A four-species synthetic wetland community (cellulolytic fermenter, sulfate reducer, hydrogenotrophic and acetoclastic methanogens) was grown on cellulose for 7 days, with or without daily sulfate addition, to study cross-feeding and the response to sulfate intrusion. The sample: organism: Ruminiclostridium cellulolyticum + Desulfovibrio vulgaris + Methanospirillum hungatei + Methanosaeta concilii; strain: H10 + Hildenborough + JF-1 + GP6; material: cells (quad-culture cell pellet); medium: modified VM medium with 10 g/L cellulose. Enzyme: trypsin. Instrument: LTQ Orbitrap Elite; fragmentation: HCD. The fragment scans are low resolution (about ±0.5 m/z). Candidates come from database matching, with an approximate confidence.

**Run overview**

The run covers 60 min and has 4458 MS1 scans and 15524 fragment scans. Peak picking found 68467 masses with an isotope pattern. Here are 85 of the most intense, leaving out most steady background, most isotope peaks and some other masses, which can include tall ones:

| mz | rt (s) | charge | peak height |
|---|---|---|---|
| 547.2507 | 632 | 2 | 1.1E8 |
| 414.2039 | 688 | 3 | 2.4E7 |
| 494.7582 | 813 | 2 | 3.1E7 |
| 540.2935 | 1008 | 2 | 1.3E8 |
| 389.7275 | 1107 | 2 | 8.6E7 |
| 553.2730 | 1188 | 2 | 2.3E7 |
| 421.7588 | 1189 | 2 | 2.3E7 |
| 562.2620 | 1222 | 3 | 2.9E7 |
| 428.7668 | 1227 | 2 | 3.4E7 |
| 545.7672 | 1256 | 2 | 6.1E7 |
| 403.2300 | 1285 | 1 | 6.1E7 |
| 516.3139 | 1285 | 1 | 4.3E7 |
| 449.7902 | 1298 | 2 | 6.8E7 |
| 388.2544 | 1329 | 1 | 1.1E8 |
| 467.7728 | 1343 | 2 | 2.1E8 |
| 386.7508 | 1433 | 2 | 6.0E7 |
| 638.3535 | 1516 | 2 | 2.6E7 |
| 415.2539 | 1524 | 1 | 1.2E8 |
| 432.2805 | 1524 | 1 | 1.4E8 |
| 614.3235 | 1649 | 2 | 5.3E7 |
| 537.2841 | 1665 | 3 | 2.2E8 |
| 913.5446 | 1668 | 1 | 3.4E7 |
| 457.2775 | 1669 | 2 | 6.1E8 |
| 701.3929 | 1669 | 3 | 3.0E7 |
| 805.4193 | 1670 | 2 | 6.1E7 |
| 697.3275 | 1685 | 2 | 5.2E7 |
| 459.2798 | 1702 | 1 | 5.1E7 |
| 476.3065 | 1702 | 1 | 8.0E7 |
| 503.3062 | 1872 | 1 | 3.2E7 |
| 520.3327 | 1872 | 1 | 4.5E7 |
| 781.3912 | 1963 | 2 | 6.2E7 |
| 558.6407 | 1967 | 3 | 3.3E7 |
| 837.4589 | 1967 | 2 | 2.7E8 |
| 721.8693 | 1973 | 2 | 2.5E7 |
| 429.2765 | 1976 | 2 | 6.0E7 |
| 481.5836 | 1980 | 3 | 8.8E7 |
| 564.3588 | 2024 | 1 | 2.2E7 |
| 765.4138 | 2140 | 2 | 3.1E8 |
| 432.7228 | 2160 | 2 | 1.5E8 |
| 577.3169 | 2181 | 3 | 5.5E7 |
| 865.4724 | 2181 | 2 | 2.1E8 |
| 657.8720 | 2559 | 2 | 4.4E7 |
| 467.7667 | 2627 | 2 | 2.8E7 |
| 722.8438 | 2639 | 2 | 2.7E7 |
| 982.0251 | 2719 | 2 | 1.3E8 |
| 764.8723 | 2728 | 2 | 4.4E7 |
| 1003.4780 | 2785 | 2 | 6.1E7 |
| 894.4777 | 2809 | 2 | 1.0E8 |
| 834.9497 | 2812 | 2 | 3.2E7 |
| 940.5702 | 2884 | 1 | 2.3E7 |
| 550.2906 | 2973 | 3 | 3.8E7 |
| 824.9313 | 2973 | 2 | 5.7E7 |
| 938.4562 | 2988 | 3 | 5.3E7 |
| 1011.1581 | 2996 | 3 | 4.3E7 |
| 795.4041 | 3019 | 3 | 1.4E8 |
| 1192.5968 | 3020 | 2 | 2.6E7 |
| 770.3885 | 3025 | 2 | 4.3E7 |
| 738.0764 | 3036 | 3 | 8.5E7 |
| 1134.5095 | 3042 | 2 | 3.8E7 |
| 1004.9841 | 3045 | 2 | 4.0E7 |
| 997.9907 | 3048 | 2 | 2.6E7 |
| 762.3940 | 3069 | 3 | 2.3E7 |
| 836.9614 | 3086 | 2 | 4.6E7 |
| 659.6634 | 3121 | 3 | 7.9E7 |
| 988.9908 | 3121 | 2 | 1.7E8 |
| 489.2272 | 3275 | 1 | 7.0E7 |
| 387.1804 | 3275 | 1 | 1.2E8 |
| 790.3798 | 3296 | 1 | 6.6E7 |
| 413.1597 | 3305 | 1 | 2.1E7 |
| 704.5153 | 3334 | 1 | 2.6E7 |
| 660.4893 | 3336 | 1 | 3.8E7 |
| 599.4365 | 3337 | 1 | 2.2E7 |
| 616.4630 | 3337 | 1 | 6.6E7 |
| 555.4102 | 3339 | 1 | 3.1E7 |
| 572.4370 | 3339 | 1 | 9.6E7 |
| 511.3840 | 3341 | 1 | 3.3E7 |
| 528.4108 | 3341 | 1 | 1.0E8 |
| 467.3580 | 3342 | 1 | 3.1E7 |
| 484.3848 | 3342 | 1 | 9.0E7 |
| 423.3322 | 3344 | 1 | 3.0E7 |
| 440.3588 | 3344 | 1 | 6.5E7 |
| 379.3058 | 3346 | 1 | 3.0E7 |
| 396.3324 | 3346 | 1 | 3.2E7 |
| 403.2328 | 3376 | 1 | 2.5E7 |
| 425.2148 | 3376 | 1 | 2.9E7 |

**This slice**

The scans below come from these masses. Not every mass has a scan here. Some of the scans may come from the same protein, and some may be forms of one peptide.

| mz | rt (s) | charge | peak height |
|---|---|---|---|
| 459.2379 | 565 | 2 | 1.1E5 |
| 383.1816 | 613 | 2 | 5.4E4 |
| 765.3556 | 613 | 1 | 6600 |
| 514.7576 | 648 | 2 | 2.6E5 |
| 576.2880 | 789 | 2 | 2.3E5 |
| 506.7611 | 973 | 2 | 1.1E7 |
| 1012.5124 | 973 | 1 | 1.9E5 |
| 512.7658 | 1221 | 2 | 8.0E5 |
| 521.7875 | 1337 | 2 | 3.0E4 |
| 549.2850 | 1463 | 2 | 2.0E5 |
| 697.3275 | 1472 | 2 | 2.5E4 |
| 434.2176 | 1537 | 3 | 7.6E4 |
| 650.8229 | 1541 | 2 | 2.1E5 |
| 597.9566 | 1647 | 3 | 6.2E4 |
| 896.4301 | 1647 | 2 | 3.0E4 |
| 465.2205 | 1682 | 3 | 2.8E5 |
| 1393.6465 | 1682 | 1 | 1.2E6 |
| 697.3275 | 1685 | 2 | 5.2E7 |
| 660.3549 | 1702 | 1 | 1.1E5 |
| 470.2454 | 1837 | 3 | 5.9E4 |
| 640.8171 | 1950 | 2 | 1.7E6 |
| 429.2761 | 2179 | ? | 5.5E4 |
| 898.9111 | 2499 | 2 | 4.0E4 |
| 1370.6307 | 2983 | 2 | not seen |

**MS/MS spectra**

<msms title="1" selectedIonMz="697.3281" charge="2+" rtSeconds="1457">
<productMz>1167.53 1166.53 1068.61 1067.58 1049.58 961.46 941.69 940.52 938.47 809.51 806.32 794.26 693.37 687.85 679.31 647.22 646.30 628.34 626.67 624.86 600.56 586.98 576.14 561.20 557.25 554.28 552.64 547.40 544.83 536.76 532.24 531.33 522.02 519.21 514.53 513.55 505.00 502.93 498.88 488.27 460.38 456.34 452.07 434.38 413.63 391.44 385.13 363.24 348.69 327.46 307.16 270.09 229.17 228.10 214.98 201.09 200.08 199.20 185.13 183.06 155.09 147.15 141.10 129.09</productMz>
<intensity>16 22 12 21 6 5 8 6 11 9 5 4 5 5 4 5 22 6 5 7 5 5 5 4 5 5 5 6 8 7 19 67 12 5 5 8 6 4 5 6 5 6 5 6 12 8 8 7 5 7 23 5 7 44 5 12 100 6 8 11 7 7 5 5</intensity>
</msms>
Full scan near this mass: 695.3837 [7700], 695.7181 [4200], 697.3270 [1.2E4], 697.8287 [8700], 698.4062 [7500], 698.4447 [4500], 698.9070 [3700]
First choice: NIVEEYDPATDK
Chance of being right: 99%
From: Kelch repeat protein (Ccel_0108, B8I4E2)
Peak labels: a2 = 200.08, y5 = 531.33, b2 = 228.10, y10 = 1166.53, y6 = 646.30, y9 = 1067.58, y5 M+1 = 532.24, y10 M+1 = 1167.53, y9 M+1 = 1068.61, y8 = 938.47, y7 = 809.51, y3 = 363.24, y1 = 147.15, y4 = 434.38, b4 = 456.34, y9-H2O = 1049.58, y6-H2O = 628.34, a5 = 557.25, y1-H2O = 129.09, y6 M+1 = 647.22

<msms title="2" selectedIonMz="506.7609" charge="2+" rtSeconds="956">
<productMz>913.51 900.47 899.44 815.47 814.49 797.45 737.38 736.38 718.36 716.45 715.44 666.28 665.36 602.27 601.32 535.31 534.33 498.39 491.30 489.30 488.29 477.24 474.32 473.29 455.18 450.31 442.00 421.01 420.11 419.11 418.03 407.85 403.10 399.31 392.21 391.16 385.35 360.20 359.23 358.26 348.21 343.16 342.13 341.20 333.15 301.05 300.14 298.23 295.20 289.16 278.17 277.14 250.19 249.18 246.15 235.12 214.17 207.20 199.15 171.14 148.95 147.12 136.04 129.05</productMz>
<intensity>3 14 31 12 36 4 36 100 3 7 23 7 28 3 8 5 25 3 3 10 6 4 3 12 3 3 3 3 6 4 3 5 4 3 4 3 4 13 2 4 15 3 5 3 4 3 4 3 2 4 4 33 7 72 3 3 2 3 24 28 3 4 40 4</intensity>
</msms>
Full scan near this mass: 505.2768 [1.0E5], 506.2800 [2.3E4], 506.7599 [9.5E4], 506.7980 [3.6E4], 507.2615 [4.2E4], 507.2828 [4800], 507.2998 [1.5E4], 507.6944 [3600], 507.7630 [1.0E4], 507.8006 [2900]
First choice: IYAMGGSSVK
Chance of being right: 99%
From: Kelch repeat protein (Ccel_0108, B8I4E2)
Peak labels: y8 = 736.38, a2 = 249.18, Imm-Y = 136.04, y8 M+1 = 737.38, b2 = 277.14, y9 = 899.44, y7 = 665.36, y6 = 534.33, b3 = 348.21, y9 M+1 = 900.47, y7 M+1 = 666.28, y6 M+1 = 535.31, y5 = 477.24, y1 = 147.12, y8-H2O = 718.36, y2 = 246.15

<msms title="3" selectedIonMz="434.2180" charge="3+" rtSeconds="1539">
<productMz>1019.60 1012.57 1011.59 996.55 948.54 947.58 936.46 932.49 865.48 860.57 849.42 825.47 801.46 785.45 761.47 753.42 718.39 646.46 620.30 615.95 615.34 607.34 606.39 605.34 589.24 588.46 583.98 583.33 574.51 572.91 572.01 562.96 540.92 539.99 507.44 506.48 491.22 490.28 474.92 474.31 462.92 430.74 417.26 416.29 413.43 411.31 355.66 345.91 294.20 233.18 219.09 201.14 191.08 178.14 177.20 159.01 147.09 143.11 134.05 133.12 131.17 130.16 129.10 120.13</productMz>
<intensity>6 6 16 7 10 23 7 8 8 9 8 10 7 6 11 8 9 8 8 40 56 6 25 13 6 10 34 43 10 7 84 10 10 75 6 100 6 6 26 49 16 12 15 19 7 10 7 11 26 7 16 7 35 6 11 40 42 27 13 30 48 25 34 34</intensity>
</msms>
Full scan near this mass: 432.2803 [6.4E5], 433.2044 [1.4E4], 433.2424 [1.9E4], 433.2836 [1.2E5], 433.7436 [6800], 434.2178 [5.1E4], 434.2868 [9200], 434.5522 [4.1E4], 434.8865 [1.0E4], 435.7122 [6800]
First choice: ASMSVDRM[Oxidation]LFK
Chance of being right: 99%
From: Kelch repeat protein (Ccel_0108, B8I4E2)
Peak labels: y8 2+ = 506.48, y9 2+ = 572.01, y10 2+ = 615.34, a2 = 131.17, y1 = 147.09, b2 = 159.01, Imm-F = 120.13, y1-H2O = 129.10, y2 = 294.20, y10-H2O 2+ = 606.39, y8 = 1011.59, y7 2+ = 462.92, y9-H2O 2+ = 562.96, y6 = 825.47, y6 2+ = 413.43, y5 2+ = 355.66, y8 M+1 = 1012.57

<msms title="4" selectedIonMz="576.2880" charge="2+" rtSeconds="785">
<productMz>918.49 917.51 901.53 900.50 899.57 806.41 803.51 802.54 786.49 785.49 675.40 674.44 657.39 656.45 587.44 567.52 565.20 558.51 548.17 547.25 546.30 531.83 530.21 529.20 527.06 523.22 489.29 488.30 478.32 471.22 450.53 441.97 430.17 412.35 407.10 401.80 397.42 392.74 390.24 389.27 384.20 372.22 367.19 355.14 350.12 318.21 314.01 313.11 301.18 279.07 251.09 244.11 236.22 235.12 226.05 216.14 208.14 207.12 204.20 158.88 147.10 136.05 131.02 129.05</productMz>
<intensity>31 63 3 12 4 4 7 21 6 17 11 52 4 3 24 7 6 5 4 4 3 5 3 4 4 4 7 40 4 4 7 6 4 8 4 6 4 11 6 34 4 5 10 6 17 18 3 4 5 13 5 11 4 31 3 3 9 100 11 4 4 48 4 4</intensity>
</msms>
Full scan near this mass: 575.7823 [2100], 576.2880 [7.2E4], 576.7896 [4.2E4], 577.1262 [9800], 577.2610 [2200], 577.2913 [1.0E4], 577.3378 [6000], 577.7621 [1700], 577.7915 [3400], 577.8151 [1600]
First choice: AYDQSVVANGK
Chance of being right: 99%
From: Kelch repeat protein (Ccel_0108, B8I4E2)
Peak labels: a2 = 207.12, y9 = 917.51, y7 = 674.44, Imm-Y = 136.05, y5 = 488.30, y4 = 389.27, y9 M+1 = 918.49, b2 = 235.12, y6 = 587.44, y8 = 802.54, y3 = 318.21, b3 = 350.12, y8-NH3 = 785.49, y9-NH3 = 900.50, y7 M+1 = 675.40, y2 = 204.20, y8-H2O 2+ = 392.74, y5 M+1 = 489.29, y8 M+1 = 803.51, y8-NH3 M+1 = 786.49, y4 M+1 = 390.24, y8 2+ = 401.80, b5 = 565.20, y4-NH3 = 372.22, y3-NH3 = 301.18, b4 = 478.32, a8 = 806.41, y1 = 147.10, b5-NH3 = 548.17, y9-H2O = 899.57, y7-NH3 = 657.39, b5-H2O = 547.25, y9-NH3 M+1 = 901.53, y7-H2O = 656.45

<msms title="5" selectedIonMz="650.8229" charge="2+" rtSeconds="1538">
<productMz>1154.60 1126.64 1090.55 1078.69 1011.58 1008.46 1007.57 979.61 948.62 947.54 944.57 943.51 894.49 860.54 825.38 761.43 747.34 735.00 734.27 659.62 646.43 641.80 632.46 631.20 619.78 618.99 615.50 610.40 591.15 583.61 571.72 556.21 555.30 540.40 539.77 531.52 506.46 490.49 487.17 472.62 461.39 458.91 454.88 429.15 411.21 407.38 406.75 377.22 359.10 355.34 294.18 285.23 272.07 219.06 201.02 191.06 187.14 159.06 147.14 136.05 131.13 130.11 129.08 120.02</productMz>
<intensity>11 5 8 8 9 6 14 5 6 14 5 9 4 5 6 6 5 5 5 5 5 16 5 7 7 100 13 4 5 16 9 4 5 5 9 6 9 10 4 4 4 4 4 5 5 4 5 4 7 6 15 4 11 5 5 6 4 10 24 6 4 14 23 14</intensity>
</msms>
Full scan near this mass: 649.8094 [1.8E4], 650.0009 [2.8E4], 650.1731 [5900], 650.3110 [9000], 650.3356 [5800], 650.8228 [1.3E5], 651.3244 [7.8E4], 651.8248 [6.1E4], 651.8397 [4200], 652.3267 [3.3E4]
Same neutral mass as scan 3, at another charge and at about the same time. The peaks in common include that scan's b2, y1, y2, y6, y8, y8 2+, y9 2+ and y10 2+.
First choice: ASMSVDRM[Oxidation]LFK
Chance of being right: 99%
From: Kelch repeat protein (Ccel_0108, B8I4E2)
Peak labels: y1 = 147.14, y1-H2O = 129.08, prec-H2O 2+ = 641.80, y2 = 294.18, b9 = 1007.57, Imm-F = 120.02, y10 2+ = 615.50, b10 = 1154.60, b3-H2O = 272.07, b2 = 159.06, y9 2+ = 571.72, y8 = 1011.58, y8 2+ = 506.46, b4-H2O = 359.10, y6 = 825.38, b9 M+1 = 1008.46, b6 = 591.15, b7 = 747.34, b4 = 377.22, b8 = 894.49, y3 = 407.38

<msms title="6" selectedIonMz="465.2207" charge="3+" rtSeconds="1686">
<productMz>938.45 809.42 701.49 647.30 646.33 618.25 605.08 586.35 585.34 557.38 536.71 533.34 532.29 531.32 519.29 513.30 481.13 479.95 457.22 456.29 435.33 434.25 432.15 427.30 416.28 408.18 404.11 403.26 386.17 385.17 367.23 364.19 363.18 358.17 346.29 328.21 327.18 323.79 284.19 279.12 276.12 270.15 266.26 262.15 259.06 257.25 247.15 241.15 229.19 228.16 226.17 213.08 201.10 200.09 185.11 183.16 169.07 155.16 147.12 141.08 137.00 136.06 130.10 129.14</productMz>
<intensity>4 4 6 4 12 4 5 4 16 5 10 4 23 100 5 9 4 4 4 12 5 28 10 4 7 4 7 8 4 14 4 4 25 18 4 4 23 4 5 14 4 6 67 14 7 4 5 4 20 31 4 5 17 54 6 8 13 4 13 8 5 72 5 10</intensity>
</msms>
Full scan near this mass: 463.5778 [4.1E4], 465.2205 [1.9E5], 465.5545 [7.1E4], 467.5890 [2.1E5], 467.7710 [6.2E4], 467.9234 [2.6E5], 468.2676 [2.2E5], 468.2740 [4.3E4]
The same neutral mass as scan 1, at another charge, but 4 min later. The peaks in common include that scan's b4, y1, y3, y4, y5, y6, y7 and y8.
First choice: NIVEEYDPATDK
Chance of being right: 99%
From: Kelch repeat protein (Ccel_0108, B8I4E2)
Peak labels: y5 = 531.32, Imm-Y = 136.06, y5 2+ = 266.26, a2 = 200.09, b2 = 228.16, y4 = 434.25, y3 = 363.18, y5 M+1 = 532.29, b3 = 327.18, b5 = 585.34, y2 = 262.15, y1 = 147.12, y6 = 646.33, b4 = 456.29, b7 2+ = 432.15, y1-H2O = 129.14, y5-H2O = 513.30, y4-H2O = 416.28, y4 M+1 = 435.33, y6 M+1 = 647.30, y7 = 809.42, b5 M+1 = 586.35, b4 M+1 = 457.22, y3 M+1 = 364.19, y6 2+ = 323.79, y8 = 938.45

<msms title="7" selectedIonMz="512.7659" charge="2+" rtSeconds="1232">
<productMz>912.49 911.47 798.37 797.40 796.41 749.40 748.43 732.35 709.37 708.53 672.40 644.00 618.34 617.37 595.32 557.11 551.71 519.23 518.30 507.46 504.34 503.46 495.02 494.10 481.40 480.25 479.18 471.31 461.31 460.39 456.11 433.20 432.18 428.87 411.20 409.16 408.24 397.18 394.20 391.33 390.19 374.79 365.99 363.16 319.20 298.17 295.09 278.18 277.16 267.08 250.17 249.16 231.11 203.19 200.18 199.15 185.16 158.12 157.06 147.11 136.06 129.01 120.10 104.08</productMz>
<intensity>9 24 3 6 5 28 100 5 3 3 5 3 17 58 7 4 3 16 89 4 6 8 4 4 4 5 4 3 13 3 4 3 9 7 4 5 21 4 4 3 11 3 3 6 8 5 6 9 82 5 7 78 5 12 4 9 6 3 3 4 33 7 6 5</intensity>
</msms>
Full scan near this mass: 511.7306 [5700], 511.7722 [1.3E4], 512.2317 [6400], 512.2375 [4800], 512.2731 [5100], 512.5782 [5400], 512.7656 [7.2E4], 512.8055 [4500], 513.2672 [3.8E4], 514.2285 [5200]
First choice: IYMVGAGTGR
Chance of being right: 99%
From: Kelch repeat protein (Ccel_0108, B8I4E2)
Peak labels: y8 = 748.43, y6 = 518.30, b2 = 277.16, a2 = 249.16, y7 = 617.37, Imm-Y = 136.06, y8 M+1 = 749.40, y9 = 911.47, b3 = 408.24, y7 M+1 = 618.34, y6 M+1 = 519.23, y5 = 461.31, y4 or b3-H2O = 390.19, y9 M+1 = 912.49, y5 2+ = 231.11, b3 M+1 = 409.16, Imm-M = 104.08

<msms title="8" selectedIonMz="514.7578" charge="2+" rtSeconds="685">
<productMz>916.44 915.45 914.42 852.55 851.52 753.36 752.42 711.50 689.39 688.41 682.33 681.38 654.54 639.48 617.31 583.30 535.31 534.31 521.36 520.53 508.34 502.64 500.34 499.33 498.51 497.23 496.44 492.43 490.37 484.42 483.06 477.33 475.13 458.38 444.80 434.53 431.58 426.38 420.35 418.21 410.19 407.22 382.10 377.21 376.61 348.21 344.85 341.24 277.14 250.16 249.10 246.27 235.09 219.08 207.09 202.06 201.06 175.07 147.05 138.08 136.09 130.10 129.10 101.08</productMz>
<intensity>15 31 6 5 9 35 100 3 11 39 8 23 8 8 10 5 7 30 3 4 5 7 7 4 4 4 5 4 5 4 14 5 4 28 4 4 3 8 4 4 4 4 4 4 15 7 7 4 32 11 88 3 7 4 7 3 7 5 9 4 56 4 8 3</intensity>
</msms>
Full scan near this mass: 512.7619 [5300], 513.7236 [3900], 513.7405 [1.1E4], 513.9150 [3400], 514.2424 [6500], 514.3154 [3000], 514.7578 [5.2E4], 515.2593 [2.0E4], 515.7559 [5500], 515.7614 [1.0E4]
Relative to scan 2, the neutral mass is about 15.99 Da heavier. Recurring here: that scan's b2, b3, y1, y2 and y6. Moved by the same mass: scan 2's y7 to 681.38, y8 to 752.42, y9 to 915.45.
First choice: IYAM[Oxidation]GGSSVK
Chance of being right: 99%
From: Kelch repeat protein (Ccel_0108, B8I4E2)
Peak labels: y8 = 752.42, a2 = 249.10, Imm-Y = 136.09, y8 M+1 = 753.36, b2 = 277.14, y9 = 915.45, y6 = 534.31, y9 2+ = 458.38, y7 = 681.38, y8 2+ = 376.61, y9 M+1 = 916.44, y1 = 147.05, y7 M+1 = 682.33, y1-H2O = 129.10, b3 = 348.21, y6 M+1 = 535.31, y4 = 420.35, y7 2+ = 341.24, y2 = 246.27

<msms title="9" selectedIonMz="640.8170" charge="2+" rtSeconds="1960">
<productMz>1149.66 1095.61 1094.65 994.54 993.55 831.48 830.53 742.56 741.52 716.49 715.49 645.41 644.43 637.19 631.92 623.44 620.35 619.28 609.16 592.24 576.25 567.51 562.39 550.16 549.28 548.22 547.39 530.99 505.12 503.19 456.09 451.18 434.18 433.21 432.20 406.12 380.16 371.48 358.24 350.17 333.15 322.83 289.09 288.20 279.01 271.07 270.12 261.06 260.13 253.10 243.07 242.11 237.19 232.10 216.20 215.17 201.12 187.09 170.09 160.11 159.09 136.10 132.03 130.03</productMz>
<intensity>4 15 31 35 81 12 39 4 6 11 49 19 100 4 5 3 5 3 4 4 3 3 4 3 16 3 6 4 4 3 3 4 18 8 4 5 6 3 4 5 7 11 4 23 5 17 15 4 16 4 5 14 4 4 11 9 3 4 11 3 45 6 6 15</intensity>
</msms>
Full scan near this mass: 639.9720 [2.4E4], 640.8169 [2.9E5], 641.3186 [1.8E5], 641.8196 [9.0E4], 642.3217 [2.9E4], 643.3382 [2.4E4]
First choice: WTYDAPLTTGR
Chance of being right: 99%
From: Kelch repeat protein (Ccel_0108, B8I4E2)
Peak labels: y6 = 644.43, y9 = 993.55, y7 = 715.49, y8 = 830.53, y9 M+1 = 994.54, y10 = 1094.65, b2 = 288.20, y6 M+1 = 645.41, y4 or b3-NH3 = 434.18, b4-NH3 = 549.28, a2 = 260.13, y10 M+1 = 1095.61, b2-H2O = 270.12, y8 M+1 = 831.48, y6 2+ = 322.83, y7 M+1 = 716.49, y2-NH3 = 215.17, b3-H2O = 433.21, y3 = 333.15, Imm-Y = 136.10, y5 = 547.39, prec-H2O 2+ = 631.92, y7 2+ = 358.24, b5 = 637.19, y2 = 232.10, b3 = 451.18, b5-H2O = 619.28, b4-NH3 M+1 = 550.16

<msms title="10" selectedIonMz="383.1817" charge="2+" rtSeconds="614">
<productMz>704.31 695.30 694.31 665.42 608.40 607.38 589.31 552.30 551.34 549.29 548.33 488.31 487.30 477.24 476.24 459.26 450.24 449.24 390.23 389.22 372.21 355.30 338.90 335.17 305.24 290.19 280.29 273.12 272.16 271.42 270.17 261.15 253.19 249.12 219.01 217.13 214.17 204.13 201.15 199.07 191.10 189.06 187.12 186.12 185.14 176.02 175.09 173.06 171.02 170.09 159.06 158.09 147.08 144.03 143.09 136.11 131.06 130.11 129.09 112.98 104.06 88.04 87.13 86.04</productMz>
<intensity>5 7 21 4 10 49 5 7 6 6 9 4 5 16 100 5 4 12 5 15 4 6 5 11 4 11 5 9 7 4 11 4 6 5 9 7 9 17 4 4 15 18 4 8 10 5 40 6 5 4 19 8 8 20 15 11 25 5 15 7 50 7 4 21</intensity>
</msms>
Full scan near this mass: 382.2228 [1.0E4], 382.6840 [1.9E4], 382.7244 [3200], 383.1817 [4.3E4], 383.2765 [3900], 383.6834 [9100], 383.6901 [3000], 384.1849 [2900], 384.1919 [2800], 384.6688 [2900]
First choice: ASMSVDR
Chance of being right: 99%
From: Kelch repeat protein (Ccel_0108, B8I4E2)
Peak labels: y4 = 476.24, Imm-M = 104.06, y5 = 607.38, y1 = 175.09, a2 = 131.06, y6 = 694.31, b2 = 159.06, y4 M+1 = 477.24, y3 = 389.22, y2 or b3 = 290.19, y5 M+1 = 608.40, y2-NH3 or b3-NH3 = 273.12, y1-NH3 = 158.09, y6 M+1 = 695.30, y3 M+1 = 390.23, y5-H2O = 589.31, y4-NH3 = 459.26, y3-NH3 = 372.21

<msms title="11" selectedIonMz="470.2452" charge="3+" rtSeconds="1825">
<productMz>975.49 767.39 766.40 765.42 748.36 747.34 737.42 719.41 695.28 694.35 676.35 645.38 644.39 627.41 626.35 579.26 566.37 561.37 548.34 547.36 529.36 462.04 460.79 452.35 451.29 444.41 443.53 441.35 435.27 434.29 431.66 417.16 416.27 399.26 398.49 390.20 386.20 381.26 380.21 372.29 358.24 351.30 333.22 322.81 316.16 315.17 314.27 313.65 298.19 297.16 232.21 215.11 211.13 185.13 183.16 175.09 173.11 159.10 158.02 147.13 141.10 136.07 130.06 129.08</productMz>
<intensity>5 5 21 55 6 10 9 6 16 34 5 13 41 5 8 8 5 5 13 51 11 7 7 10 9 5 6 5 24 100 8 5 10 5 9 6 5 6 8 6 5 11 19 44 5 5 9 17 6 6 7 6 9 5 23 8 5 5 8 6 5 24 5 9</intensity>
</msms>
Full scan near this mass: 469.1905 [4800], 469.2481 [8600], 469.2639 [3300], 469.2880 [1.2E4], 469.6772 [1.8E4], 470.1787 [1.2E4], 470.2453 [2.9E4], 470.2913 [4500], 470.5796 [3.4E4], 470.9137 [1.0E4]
Against scan 9, this peptide measures about 128.09 Da heavier. The peaks in common include scan 9's y2, y3, y5, y6, y6 2+ and y7 2+. Shifted by that mass: scan 9's b3 to 579.26 (b4 here), b5 to 765.42 (b6 here).
First choice: KWTYDAPLTTGR
Chance of being right: 99%
From: Kelch repeat protein (Ccel_0108, B8I4E2)
Peak labels: y4 = 434.29, b6 = 765.42, y5 = 547.36, y6 2+ = 322.81, y6 = 644.39, b5 = 694.35, Imm-Y = 136.07, y4 M+1 = 435.27, b6 M+1 = 766.40, y3 = 333.22, b5 M+1 = 695.28, y6 M+1 = 645.38, y5 M+1 = 548.34, y5-H2O = 529.36, b6-H2O = 747.34, b7 2+ = 431.66, y6-H2O = 626.35, b4 = 579.26, y1 = 175.09, y2 = 232.21, y2-NH3 = 215.11, b2-H2O = 297.16, b5-H2O = 676.35, y7 2+ = 358.24, b4-H2O = 561.37, b8 = 975.49

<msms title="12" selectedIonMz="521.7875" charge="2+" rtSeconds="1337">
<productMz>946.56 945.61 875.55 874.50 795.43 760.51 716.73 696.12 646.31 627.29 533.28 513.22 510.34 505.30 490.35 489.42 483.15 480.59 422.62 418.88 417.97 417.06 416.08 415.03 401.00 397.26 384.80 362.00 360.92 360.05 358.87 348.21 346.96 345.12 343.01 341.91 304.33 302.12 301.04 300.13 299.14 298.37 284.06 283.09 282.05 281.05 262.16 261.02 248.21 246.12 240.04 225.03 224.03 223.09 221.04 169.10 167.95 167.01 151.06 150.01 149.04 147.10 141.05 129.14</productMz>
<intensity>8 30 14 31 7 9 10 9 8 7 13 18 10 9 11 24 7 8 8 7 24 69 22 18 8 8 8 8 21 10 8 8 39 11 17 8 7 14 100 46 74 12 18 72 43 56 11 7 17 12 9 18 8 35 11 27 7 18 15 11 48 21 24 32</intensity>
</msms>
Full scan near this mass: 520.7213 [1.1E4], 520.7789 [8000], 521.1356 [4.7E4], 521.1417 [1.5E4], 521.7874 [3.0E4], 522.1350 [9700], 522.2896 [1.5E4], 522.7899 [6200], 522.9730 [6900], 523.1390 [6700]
First choice: PANNIWVTK
Chance of being right: 99%
From: Kelch repeat protein (Ccel_0108, B8I4E2)
Peak labels: b3 = 283.09, y1-H2O = 129.14, y7 = 874.50, y8 = 945.61, b2 = 169.10, a2 = 141.05, y1 = 147.10, y2 = 248.21, b2-H2O = 151.06, y7 M+1 = 875.55, y4 = 533.28, b5 = 510.34, y6 = 760.51, y8 M+1 = 946.56, b4 = 397.26, y5 = 646.31, b7 = 795.43

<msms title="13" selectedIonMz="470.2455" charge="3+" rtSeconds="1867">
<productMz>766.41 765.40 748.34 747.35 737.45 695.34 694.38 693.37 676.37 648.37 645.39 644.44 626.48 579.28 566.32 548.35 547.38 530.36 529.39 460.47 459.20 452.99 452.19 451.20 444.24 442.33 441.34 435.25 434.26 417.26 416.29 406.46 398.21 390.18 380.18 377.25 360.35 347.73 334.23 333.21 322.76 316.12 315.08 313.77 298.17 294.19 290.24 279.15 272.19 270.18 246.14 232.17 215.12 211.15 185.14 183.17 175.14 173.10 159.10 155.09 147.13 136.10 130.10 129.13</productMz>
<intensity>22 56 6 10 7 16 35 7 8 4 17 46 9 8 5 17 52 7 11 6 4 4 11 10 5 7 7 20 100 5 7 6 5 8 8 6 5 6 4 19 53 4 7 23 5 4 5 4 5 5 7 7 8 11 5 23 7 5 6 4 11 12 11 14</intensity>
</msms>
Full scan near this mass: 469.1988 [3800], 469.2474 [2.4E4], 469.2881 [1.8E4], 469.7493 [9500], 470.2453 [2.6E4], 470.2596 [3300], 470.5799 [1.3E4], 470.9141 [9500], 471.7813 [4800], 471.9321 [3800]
The same precursor as scan 11. Recurring here: scan 11's b6, y1, y2, y3, y4, y5, y6 and y6 2+.
First choice: KWTYDAPLTTGR
Chance of being right: 99%
From: Kelch repeat protein (Ccel_0108, B8I4E2)
Peak labels: y4 = 434.26, b6 = 765.40, y6 2+ = 322.76, y5 = 547.38, y6 = 644.44, b5 = 694.38, y6-H2O 2+ = 313.77, b6 M+1 = 766.41, y4 M+1 = 435.25, y3 = 333.21, y5 M+1 = 548.35, y6 M+1 = 645.39, b5 M+1 = 695.34, Imm-Y = 136.10, y5-H2O = 529.39, b6-H2O = 747.35, b5-H2O = 676.37, y2-NH3 = 215.12, b4 = 579.28, y2 = 232.17, y1 = 175.14, b5 2+ = 347.73, Imm-W = 159.10, b3-H2O = 398.21, b2-NH3 = 298.17, b4 2+ = 290.24

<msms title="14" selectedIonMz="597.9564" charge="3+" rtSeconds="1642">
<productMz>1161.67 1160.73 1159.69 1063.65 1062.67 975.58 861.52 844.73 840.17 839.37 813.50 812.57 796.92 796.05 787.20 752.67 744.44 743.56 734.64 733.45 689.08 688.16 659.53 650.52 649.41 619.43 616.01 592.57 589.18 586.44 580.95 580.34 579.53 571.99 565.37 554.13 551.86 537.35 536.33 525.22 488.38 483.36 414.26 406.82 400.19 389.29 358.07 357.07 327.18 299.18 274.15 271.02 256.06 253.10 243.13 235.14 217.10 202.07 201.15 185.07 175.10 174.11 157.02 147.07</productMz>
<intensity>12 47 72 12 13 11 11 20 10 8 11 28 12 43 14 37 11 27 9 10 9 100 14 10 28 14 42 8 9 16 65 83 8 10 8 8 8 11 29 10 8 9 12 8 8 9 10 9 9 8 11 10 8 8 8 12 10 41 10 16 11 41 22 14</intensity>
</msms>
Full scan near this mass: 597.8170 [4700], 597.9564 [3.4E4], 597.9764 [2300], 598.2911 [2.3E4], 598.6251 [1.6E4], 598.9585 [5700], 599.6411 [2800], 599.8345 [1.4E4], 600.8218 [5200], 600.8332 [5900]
First choice: NSSEGSAPSYYIFNKK
Chance of being right: 99%
From: Kelch repeat protein (Ccel_0108, B8I4E2)
Peak labels: y12 2+ = 688.16, y9 2+ = 580.34, y9 = 1159.69, y9 M+1 = 1160.73, y14 2+ = 796.05, y10 2+ = 616.01, a2 = 174.11, b2 = 202.07, y13 2+ = 752.67, y4 = 536.33, y5 = 649.41, y6 = 812.57, y13-H2O 2+ = 743.56, b2-NH3 = 185.07, y11 2+ = 659.53, y1 = 147.07, y8 = 1062.67, y6 M+1 = 813.50, y7 = 975.58, y4 M+1 = 537.35, b3-H2O = 271.02, y5 M+1 = 650.52, y3 = 389.29, y6 2+ = 406.82, y7 2+ = 488.38, y15 2+ = 839.37

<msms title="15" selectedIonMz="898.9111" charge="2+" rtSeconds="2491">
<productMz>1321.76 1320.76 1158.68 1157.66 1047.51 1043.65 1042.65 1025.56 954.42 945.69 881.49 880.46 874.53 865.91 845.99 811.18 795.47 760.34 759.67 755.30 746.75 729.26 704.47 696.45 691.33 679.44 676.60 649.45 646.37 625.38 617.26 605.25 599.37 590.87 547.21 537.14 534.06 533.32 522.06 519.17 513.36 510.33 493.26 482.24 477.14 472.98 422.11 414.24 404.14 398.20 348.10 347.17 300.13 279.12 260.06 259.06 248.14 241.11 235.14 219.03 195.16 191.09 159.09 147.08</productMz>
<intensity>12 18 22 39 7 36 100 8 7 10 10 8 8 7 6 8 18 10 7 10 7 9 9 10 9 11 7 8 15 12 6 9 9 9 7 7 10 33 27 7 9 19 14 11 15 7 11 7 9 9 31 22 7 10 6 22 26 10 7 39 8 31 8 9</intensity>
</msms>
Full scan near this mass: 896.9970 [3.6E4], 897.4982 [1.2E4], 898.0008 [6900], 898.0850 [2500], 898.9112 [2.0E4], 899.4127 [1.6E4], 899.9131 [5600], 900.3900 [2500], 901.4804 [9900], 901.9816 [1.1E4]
Relative to scan 12, this peptide measures about 754.25 Da heavier. Shared peaks include scan 12's y1, y2, y4, y5, y6 and y7.
First choice: SMEEYDPANNIWVTK
Chance of being right: 99%
From: Kelch repeat protein (Ccel_0108, B8I4E2)
Peak labels: y9 = 1042.65, y10 = 1157.66, b2 = 219.03, y9 M+1 = 1043.65, y4 = 533.32, a2 = 191.09, b3 = 348.10, y9 2+ = 522.06, y2 = 248.14, y10 M+1 = 1158.68, y3 = 347.17, y11 = 1320.76, b4 = 477.14, y5 = 646.37, y11 M+1 = 1321.76, b6 = 755.30, y6 = 760.34, y1 = 147.08, y9-NH3 = 1025.56, y7 = 874.53, Imm-W = 159.09

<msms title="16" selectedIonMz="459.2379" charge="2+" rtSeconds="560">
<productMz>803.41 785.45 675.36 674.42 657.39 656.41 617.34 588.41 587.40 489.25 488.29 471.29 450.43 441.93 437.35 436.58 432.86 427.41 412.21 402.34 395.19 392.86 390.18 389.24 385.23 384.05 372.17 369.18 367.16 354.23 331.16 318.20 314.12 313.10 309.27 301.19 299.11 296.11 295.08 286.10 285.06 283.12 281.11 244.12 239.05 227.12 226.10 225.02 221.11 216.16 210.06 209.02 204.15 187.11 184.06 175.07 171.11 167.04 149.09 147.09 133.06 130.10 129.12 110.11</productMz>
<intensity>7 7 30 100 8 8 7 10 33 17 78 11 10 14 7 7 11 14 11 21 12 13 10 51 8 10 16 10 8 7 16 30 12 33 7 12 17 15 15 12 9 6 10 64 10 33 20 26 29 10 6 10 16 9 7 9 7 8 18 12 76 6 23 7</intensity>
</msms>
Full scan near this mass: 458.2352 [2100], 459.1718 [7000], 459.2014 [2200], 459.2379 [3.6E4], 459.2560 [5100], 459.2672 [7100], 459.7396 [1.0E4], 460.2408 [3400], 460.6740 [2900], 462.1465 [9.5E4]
Compared with scan 4, this peptide measures about 234.10 Da lighter. The peaks in common include that scan's y1, y2, y3, y4, y5, y6 and y7. Moved by the same mass: scan 4's b4 to 244.12 (b2 here), b5 to 331.16 (b3 here).
First choice: DQSVVANGK
Chance of being right: 99%
From: Kelch repeat protein (Ccel_0108, B8I4E2)
Peak labels: y7 = 674.42, y5 = 488.29, b2 = 244.12, y4 = 389.24, y6 = 587.40, b3-H2O = 313.10, b2-NH3 = 227.12, y7 M+1 = 675.36, y3 = 318.20, y1-H2O = 129.12, y5 M+1 = 489.25, y4-NH3 = 372.17, y2 = 204.15, b3 = 331.16, y3-NH3 = 301.19, y1 = 147.09, b4-H2O = 412.21, y5-NH3 = 471.29, y4 M+1 = 390.18, prec-H2O 2+ = 450.43, y6 M+1 = 588.41, a2 = 216.16, y2-NH3 = 187.11, y7-H2O = 656.41, y8-NH3 = 785.45

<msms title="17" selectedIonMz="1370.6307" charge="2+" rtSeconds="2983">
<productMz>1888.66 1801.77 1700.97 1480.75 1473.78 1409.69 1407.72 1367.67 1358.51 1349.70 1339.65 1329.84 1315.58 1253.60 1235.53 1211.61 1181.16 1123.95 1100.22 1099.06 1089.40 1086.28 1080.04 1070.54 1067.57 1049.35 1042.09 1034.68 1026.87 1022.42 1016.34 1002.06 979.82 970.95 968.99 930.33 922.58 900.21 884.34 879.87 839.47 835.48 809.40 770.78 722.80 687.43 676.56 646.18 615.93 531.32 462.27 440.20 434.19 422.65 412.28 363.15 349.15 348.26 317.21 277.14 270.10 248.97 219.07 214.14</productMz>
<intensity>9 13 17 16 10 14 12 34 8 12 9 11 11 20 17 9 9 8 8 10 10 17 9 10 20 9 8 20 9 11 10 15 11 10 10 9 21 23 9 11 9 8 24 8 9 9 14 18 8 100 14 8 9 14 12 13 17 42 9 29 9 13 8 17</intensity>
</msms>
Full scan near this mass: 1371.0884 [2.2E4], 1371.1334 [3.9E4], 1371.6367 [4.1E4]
First choice: IYAIGGYNSTGYLNSVEEYDPATDK
Chance of being right: 99%
From: Kelch repeat protein (Ccel_0108, B8I4E2)
Peak labels: y5 = 531.32, b3 = 348.26, y12 = 1367.67, b2 = 277.14, y7 = 809.40, b9-NH3 = 922.58, y11 = 1253.60, y9 = 1067.57, y11-H2O = 1235.53, y13 = 1480.75, y18 2+ = 1002.06, y3 = 363.15, y16 = 1801.77, y4 = 434.19, b8-NH3 = 835.48

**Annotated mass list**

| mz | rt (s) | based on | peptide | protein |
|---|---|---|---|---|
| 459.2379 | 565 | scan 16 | DQSVVANGK | Kelch repeat protein (B8I4E2) |
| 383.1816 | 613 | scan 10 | ASMSVDR | Kelch repeat protein (B8I4E2) |
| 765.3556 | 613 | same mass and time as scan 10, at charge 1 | ASMSVDR | Kelch repeat protein (B8I4E2) |
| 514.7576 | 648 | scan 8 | IYAM[Oxidation]GGSSVK | Kelch repeat protein (B8I4E2) |
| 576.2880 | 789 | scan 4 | AYDQSVVANGK | Kelch repeat protein (B8I4E2) |
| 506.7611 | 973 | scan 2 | IYAMGGSSVK | Kelch repeat protein (B8I4E2) |
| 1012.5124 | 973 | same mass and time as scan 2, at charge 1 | IYAMGGSSVK | Kelch repeat protein (B8I4E2) |
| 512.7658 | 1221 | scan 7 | IYMVGAGTGR | Kelch repeat protein (B8I4E2) |
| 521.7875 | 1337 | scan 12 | PANNIWVTK | Kelch repeat protein (B8I4E2) |
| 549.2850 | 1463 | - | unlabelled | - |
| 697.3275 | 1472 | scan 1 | NIVEEYDPATDK | Kelch repeat protein (B8I4E2) |
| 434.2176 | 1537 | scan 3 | ASMSVDRM[Oxidation]LFK | Kelch repeat protein (B8I4E2) |
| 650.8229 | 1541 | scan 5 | ASMSVDRM[Oxidation]LFK | Kelch repeat protein (B8I4E2) |
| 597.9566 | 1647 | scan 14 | NSSEGSAPSYYIFNKK | Kelch repeat protein (B8I4E2) |
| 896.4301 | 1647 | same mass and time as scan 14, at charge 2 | NSSEGSAPSYYIFNKK | Kelch repeat protein (B8I4E2) |
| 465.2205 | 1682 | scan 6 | NIVEEYDPATDK | Kelch repeat protein (B8I4E2) |
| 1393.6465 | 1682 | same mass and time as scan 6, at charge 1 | NIVEEYDPATDK | Kelch repeat protein (B8I4E2) |
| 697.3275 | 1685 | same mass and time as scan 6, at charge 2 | NIVEEYDPATDK | Kelch repeat protein (B8I4E2) |
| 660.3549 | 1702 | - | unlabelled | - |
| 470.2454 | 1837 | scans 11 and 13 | KWTYDAPLTTGR | Kelch repeat protein (B8I4E2) |
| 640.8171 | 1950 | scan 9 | WTYDAPLTTGR | Kelch repeat protein (B8I4E2) |
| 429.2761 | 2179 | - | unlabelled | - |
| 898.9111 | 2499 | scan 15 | SMEEYDPANNIWVTK | Kelch repeat protein (B8I4E2) |
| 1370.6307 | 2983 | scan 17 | IYAIGGYNSTGYLNSVEEYDPATDK | Kelch repeat protein (B8I4E2) |

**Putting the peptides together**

- Scans 1, 2, 3, 4, 5, 6, 7, 8, 9, 10, 11, 12, 13, 14, 15, 16 and 17: 13 peptides of Kelch repeat protein (Ccel_0108, B8I4E2). These scans cover residues 152-187, 195-219, 290-333 and 402-417 of its 445 residues.